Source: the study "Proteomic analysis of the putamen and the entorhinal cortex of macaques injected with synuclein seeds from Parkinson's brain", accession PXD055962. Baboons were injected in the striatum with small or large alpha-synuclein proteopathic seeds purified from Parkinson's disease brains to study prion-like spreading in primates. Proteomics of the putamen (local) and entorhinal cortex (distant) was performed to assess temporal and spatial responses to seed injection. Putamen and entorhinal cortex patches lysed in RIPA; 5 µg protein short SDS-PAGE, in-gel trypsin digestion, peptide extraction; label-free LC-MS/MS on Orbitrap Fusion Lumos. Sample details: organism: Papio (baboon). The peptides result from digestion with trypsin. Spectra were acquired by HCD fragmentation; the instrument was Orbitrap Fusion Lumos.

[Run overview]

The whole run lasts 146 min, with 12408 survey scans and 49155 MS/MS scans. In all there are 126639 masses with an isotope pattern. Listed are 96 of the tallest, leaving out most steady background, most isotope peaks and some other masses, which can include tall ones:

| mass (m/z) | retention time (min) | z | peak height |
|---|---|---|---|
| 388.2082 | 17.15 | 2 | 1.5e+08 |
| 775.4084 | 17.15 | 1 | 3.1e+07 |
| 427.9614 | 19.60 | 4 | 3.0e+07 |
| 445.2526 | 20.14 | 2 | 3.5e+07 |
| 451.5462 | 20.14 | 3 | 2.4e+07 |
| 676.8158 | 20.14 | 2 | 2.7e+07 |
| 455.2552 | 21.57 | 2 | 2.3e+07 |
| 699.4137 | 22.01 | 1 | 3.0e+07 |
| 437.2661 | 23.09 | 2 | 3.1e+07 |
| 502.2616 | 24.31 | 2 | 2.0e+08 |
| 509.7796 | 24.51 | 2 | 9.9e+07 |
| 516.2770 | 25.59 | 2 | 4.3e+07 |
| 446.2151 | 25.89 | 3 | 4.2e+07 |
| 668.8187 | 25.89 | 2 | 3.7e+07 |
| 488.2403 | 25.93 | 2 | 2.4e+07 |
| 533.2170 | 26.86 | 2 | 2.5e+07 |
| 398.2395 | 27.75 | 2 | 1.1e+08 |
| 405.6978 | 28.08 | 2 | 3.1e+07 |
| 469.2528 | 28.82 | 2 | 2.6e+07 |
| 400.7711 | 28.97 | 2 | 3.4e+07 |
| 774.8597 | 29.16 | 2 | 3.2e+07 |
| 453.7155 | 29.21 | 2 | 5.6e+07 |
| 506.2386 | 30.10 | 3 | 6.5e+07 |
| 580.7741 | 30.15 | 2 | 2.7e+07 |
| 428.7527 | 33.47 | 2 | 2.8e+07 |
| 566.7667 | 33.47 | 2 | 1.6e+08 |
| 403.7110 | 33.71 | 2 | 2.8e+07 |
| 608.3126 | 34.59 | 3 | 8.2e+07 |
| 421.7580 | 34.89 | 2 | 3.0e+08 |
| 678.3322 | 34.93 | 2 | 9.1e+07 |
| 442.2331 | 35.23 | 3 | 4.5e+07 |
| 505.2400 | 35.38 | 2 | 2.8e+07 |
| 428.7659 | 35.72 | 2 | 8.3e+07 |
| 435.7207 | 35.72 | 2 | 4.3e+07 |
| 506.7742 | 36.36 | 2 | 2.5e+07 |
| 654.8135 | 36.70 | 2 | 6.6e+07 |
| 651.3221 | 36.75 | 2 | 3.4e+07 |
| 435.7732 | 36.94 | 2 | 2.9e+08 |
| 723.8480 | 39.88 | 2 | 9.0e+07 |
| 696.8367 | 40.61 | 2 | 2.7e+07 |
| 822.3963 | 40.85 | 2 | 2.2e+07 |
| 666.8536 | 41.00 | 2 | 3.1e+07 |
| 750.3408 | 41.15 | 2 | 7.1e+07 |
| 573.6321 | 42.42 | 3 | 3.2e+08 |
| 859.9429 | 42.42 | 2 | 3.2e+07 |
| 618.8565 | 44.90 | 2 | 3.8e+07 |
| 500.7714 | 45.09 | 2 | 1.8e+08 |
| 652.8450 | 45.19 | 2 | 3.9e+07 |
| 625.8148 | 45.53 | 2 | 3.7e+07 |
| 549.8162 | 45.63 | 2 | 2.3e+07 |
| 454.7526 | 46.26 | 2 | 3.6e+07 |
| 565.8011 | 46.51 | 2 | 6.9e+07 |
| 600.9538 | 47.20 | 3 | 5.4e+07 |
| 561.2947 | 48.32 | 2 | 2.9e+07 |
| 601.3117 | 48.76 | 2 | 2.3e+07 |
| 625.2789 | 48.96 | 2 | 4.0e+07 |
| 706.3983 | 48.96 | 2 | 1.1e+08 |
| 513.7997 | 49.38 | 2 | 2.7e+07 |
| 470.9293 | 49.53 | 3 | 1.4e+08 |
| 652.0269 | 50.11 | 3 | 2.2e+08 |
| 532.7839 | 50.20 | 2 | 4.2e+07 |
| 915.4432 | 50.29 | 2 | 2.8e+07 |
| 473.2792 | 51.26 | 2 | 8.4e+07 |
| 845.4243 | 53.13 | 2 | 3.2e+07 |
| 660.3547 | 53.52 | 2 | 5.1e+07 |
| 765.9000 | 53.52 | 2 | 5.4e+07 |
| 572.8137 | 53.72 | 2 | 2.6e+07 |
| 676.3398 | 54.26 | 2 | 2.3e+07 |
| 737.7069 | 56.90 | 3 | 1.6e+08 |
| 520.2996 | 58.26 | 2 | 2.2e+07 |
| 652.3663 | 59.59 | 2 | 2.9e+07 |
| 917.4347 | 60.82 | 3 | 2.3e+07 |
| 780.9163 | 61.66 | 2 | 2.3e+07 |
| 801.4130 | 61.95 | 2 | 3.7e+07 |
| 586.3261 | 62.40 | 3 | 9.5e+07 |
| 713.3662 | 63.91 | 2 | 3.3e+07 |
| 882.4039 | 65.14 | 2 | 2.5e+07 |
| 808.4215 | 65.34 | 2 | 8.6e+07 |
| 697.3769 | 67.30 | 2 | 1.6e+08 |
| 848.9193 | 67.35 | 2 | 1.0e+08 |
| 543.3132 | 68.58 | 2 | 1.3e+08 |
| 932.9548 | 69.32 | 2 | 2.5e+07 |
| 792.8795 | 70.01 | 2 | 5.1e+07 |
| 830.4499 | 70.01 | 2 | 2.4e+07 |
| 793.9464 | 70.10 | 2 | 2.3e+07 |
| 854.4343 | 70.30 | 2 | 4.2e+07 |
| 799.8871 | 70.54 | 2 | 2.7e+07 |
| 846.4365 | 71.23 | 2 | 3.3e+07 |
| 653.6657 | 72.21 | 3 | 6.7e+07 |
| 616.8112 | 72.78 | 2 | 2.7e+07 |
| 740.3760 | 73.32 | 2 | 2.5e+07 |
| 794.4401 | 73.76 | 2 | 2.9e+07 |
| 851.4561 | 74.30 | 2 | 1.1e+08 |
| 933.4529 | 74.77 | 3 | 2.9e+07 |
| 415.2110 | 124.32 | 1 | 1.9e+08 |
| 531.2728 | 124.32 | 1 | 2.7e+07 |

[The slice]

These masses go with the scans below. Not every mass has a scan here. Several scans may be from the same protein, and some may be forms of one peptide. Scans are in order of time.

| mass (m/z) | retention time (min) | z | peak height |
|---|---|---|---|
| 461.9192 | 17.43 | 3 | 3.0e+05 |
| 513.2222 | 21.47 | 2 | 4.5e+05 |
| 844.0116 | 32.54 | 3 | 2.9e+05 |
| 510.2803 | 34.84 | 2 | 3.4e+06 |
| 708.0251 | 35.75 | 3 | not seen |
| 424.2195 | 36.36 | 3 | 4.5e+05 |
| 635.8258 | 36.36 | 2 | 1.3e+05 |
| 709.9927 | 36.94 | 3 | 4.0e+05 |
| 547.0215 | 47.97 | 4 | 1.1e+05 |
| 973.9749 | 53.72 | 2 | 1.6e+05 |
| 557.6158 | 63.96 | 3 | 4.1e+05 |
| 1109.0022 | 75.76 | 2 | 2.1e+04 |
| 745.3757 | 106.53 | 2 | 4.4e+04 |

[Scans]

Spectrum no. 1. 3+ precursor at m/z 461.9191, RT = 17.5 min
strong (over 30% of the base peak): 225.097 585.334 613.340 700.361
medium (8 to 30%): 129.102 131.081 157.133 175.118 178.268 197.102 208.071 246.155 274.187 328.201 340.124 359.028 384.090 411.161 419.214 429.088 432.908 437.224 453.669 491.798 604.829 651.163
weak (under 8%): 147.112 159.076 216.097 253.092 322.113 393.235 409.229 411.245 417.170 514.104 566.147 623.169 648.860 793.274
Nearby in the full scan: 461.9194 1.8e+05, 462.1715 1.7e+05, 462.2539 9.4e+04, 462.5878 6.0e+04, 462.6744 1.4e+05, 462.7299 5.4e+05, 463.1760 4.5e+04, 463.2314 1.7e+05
Peak annotations:
175.118 → y1
491.798 → y8++
613.340 → y11++
409.229 → y11+++
648.860 → y12++
432.908 → y12+++
159.076 → b2
216.097 → b3
411.245 → y3-NH3
604.829 → y11-NH3++
131.081 → a2
Candidate: SAGADTRPTVRPR
Match confidence: 85%
Next best: n/a
Protein: NADH dehydrogenase [ubiquinone] iron-sulfur protein 3, mitochondrial (NDUFS3, A0A096MXZ0, Papio anubis)

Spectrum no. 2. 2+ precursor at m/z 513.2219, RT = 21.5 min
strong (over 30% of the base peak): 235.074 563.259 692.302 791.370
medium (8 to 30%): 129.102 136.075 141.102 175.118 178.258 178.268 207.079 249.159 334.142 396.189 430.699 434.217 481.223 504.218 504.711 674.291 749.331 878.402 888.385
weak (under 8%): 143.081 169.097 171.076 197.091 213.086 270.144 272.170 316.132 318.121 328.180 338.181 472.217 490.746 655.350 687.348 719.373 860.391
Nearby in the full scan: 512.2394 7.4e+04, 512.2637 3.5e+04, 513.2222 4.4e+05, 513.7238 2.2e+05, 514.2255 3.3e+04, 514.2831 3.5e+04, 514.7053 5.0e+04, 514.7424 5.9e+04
Peak annotations:
175.118 → y1
434.217 → y3
563.259 → y4
692.302 → y5
791.370 → y6
396.189 → y6++
878.402 → y7
235.074 → b2
334.142 → b3
318.121 → y2-NH3
674.291 → y5-H2O
860.391 → y7-H2O
430.699 → y7-H2O++
171.076 → b2-CH4SO
270.144 → b3-CH4SO
316.132 → b3-H2O
207.079 → a2
481.223 → prec-CH4SO++
504.218 → prec-H2O++
504.711 → prec-NH3++
Candidate: M(+15.99)SVEEVC(+57.02)R
Match confidence: 99%
Next best: n/a
Protein: Sodium/potassium-transporting ATPase subunit alpha (ATP1A3, A0A2I3LDI5, Papio anubis)

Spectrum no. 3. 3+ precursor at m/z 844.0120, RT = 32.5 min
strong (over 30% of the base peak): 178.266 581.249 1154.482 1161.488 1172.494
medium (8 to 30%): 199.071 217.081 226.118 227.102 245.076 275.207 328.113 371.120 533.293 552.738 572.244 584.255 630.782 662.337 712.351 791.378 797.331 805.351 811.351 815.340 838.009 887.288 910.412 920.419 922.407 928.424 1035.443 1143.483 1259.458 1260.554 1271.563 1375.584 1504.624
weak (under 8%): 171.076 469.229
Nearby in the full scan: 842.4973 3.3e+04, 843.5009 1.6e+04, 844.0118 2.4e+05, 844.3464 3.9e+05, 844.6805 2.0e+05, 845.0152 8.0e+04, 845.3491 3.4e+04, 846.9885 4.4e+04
Peak annotations:
275.207 → y2
533.293 → y4
662.337 → y5
791.378 → y6
920.419 → y7
1035.443 → y8
1259.458 → y10
217.081 → b2
815.340 → b7
928.424 → b8
1172.494 → b10
1271.563 → b11
552.738 → y9-H3PO4++
1161.488 → y10-H3PO4
581.249 → y10-H3PO4++
1260.554 → y11-H3PO4
630.782 → y11-H3PO4++
1375.584 → y12-H3PO4
1504.624 → y13-H3PO4
922.407 → y16-H3PO4++
199.071 → b2-H2O
328.113 → b3-H2O
797.331 → b7-H2O
910.412 → b8-H2O
1154.482 → b10-H2O
811.351 → prec-H3PO4+++
838.009 → prec-H2O+++
227.102 → int(PE)
245.076 → int(ED)
469.229 → int(PEIE)
584.255 → int(PEIED)
Candidate: ESEDKPEIEDVGS(+79.97)DEEEEEKK
Match confidence: 99%
Next best: n/a
Protein: Heat shock protein 90 alpha family class A member 1 (HSP90AA1, A0A096NJT7, Papio anubis)

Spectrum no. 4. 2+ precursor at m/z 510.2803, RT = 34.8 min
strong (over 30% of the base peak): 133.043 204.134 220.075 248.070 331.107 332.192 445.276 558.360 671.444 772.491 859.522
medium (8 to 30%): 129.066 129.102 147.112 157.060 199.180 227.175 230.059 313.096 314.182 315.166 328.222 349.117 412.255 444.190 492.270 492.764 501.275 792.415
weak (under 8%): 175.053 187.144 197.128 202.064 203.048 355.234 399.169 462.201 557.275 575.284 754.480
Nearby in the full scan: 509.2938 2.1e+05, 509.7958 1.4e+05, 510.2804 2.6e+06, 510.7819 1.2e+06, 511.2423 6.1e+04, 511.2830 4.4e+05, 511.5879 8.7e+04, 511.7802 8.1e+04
Peak annotations:
147.112 → y1
204.134 → y2
332.192 → y3
445.276 → y4
558.360 → y5
671.444 → y6
772.491 → y7
859.522 → y8
248.070 → b2
349.117 → b3
462.201 → b4
575.284 → b5
129.102 → y1-H2O
314.182 → y3-H2O
315.166 → y3-NH3
754.480 → y7-H2O
230.059 → b2-H2O
331.107 → b3-H2O
444.190 → b4-H2O
557.275 → b5-H2O
133.043 → a1
220.075 → a2
501.275 → prec-H2O++
199.180 → int(IL-CO)
227.175 → int(IL)
328.222 → int(TIL)
355.234 → int(LLQ)
412.255 → int(LLQG)
Candidate: C(+57.02)STILLQGK
Match confidence: 99%
Next best: n/a
Protein: Sodium/potassium-transporting ATPase subunit alpha (ATP1A3, A0A2I3LDI5, Papio anubis)

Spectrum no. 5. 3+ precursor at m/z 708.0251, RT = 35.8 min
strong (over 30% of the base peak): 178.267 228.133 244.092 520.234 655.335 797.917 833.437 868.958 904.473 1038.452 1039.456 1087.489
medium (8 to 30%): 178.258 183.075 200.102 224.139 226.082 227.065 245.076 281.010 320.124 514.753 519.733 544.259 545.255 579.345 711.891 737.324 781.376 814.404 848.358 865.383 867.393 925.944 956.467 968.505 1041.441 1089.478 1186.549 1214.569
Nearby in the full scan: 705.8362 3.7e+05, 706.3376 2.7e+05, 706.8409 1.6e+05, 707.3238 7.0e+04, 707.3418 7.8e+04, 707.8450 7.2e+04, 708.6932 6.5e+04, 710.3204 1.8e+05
Peak annotations:
711.891 → y14++
797.917 → y16++
833.437 → y17++
868.958 → y18++
904.473 → y19++
968.505 → y21++
244.092 → b3
226.082 → b3-H2O
814.404 → b19-H2O++
200.102 → int(GAA)
228.133 → int(GLG)
Candidate: GEGAAAAGDGLGRPLGPTPSQSR
Match confidence: 90%
Next best: n/a
Protein: Solute carrier family 12 member 2 (SLC12A2, A0A2I3MH81, Papio anubis)

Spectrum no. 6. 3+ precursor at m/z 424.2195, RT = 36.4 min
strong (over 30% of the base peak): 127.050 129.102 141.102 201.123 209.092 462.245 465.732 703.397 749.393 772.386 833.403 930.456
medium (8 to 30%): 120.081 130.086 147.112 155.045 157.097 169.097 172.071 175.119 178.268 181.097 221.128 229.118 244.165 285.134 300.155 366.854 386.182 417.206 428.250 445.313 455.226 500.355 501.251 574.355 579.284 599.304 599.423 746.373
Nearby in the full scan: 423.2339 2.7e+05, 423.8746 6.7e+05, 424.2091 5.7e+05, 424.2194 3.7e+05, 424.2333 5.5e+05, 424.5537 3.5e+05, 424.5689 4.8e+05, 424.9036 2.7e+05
Peak annotations:
147.112 → y1
772.386 → y6
455.226 → y7++
579.284 → y9++
129.102 → y1-H2O
130.086 → y1-NH3
120.081 → imm. F
Candidate: ITFHPYYTTK
Match confidence: 90%
Next best: n/a
Protein: Cytochrome b (cytb, A0A1W2KER5, Papio anubis)
Probable co-eluting peptide: GNPAPSFHWTR, charge 3, m/z 423.87; its peaks: b2 172.071, y1 175.119, y3 462.245, y4 599.304, y5 746.373, y6 833.403, y7 930.456

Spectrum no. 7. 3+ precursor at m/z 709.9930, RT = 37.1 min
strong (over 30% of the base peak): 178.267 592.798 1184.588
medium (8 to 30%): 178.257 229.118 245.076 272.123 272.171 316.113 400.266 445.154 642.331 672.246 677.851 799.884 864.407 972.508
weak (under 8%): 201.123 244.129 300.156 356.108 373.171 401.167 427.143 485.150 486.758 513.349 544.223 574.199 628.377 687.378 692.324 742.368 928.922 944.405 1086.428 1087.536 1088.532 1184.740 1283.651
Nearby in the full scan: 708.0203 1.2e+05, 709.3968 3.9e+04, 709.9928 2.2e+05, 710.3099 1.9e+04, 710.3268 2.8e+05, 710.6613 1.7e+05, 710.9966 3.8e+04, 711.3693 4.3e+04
Peak annotations:
272.171 → y2
400.266 → y3
513.349 → y4
628.377 → y5
972.508 → y8
486.758 → y8++
1087.536 → y9
1184.588 → y10
592.798 → y10++
1283.651 → y11
642.331 → y11++
677.851 → y12++
742.368 → y13++
799.884 → y14++
864.407 → y15++
272.123 → b3
401.167 → b4
244.129 → a3
373.171 → a4
201.123 → int(VE-CO)
229.118 → int(VE)
245.076 → int(ED)
300.156 → int(EAV)
316.113 → int(DEA)
445.154 → int(EDEA)
672.246 → int(PDSEQD)
1088.532 → y9 isotope
Candidate: GDVEEDEAVPDSEQDIKPR
Match confidence: 99%
Next best: n/a
Protein: Transportin 2 (TNPO2, A0A0A0MW54, Papio anubis)

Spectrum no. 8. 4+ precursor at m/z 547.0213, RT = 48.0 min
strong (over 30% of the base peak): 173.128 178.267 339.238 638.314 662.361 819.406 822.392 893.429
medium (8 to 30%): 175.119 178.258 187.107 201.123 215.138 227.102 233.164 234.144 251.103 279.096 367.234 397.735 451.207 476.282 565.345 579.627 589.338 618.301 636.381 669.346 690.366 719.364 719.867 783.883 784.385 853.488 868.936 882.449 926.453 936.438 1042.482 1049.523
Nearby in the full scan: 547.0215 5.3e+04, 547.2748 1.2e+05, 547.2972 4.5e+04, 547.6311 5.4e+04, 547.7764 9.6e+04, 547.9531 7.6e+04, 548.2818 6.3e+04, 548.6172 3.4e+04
Peak annotations:
175.119 → y1
397.735 → y7++
719.364 → y12++
783.883 → y13++
819.406 → y14++
868.936 → y15++
579.627 → y15+++
926.453 → y16++
719.867 → y12++ isotope
784.385 → y13++ isotope
Candidate: GLYDVAETEEHFPAPTRPR
Match confidence: 90%
Next best: n/a
Protein: Metabotropic glutamate receptor 5 (GRM5, A0A096MW30, Papio anubis)

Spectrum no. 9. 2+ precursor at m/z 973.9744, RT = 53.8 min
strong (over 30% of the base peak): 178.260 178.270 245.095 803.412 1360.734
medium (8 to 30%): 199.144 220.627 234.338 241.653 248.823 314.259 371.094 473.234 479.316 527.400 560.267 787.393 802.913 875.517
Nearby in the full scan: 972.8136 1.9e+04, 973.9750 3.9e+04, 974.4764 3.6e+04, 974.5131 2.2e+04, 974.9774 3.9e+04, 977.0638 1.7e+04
Peak annotations:
473.234 → y4
560.267 → y5
787.393 → y7
199.144 → b2
Candidate: VVAEGFDSANGINISPDNK
Match confidence: 60%
Next best: n/a
Protein: Paraoxonase (PON2, A0A2I3LH95, Papio anubis), if the peptide is right

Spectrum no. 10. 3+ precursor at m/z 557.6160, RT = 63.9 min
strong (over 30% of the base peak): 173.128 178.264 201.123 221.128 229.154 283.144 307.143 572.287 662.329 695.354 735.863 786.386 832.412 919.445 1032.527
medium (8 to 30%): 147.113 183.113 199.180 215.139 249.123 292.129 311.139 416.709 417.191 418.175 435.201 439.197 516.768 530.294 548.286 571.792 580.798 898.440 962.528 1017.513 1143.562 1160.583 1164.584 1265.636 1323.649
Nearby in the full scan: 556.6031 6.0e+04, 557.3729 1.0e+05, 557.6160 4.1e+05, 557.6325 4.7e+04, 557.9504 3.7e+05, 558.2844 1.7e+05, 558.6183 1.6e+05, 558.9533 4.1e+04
Peak annotations:
147.113 → y1
307.143 → y2
435.201 → y3
548.286 → y4
695.354 → y5
832.412 → y6
416.709 → y6++
919.445 → y7
1032.527 → y8
516.768 → y8++
1160.583 → y9
580.798 → y9++
1323.649 → y10
662.329 → y10++
735.863 → y11++
786.386 → y12++
201.123 → b2
417.191 → y3-H2O
418.175 → y3-NH3
1143.562 → y9-NH3
571.792 → y9-H2O++
572.287 → y9-NH3++
183.113 → b2-H2O
173.128 → a2
221.128 → int(TF-CO)
249.123 → int(TF)
283.144 → int(FY-CO)
292.129 → int(YQ)
311.139 → int(FY)
439.197 → int(FYQ)
Candidate: VTFYQLSHFLQC(+57.02)K
Match confidence: 99%
Next best: n/a
Protein: Calcium-transporting ATPase (ATP2A2, A0A2I3LTI8, Papio anubis)

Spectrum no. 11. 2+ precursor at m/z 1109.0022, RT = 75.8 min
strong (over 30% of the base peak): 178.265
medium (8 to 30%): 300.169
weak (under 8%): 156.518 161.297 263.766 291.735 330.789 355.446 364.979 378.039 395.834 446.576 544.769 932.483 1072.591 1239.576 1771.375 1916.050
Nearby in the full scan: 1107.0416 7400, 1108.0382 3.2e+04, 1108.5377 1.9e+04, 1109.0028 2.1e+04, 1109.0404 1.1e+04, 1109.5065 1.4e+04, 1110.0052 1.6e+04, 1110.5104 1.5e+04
Peak annotations:
932.483 → y9
300.169 → b2
Candidate: LWVDTC(+57.02)SEM(+15.99)FGGLDIC(+57.02)AVK
Match confidence: 60%
Next best: n/a
Protein: Synapsin-2 (SYN2, A0A096MUZ6, Papio anubis), if the peptide is right

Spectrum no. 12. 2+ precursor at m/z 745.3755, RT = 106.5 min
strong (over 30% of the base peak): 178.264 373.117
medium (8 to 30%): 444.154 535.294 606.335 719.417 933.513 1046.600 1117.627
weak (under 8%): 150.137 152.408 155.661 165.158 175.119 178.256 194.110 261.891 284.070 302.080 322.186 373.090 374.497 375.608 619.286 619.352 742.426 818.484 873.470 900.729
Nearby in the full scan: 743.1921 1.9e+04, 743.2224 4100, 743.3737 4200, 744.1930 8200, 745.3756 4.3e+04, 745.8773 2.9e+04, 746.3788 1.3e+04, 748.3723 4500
Peak annotations:
175.119 → y1
322.186 → y2
535.294 → y4
606.335 → y5
719.417 → y6
818.484 → y7
933.513 → y8
1046.600 → y9
1117.627 → y10
302.080 → b3
373.117 → b4
444.154 → b5
284.070 → b3-H2O
Candidate: C(+39.99)SAAALDVLANVFR
Match confidence: 70%
Next best: n/a
Protein: Transportin 2 (TNPO2, A0A0A0MW54, Papio anubis), if the peptide is right

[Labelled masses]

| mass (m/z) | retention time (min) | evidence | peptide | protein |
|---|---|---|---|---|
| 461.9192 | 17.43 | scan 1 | SAGADTRPTVRPR | NDUFS3 |
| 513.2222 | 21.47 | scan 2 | M(+15.99)SVEEVC(+57.02)R | ATP1A3 |
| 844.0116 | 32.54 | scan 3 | ESEDKPEIEDVGS(+79.97)DEEEEEKK | HSP90AA1 |
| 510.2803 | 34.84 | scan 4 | C(+57.02)STILLQGK | ATP1A3 |
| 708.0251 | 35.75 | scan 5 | GEGAAAAGDGLGRPLGPTPSQSR | SLC12A2 |
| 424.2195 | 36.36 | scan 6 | ITFHPYYTTK | cytb |
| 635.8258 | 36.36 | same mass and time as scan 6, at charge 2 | ITFHPYYTTK | cytb |
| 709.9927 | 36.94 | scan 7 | GDVEEDEAVPDSEQDIKPR | TNPO2 |
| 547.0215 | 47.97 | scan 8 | GLYDVAETEEHFPAPTRPR | GRM5 |
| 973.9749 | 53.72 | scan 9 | VVAEGFDSANGINISPDNK (uncertain) | PON2, if the peptide is right |
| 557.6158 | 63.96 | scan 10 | VTFYQLSHFLQC(+57.02)K | ATP2A2 |
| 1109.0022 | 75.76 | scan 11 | LWVDTC(+57.02)SEM(+15.99)FGGLDIC(+57.02)AVK (uncertain) | SYN2, if the peptide is right |
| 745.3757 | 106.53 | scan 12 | C(+39.99)SAAALDVLANVFR (uncertain) | TNPO2, if the peptide is right |

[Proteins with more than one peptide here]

- Scans 2 and 4: 2 peptides of Sodium/potassium-transporting ATPase subunit alpha (ATP1A3, A0A2I3LDI5, Papio anubis). These scans cover residues 49-56 and 521-529 of its 1026 residues.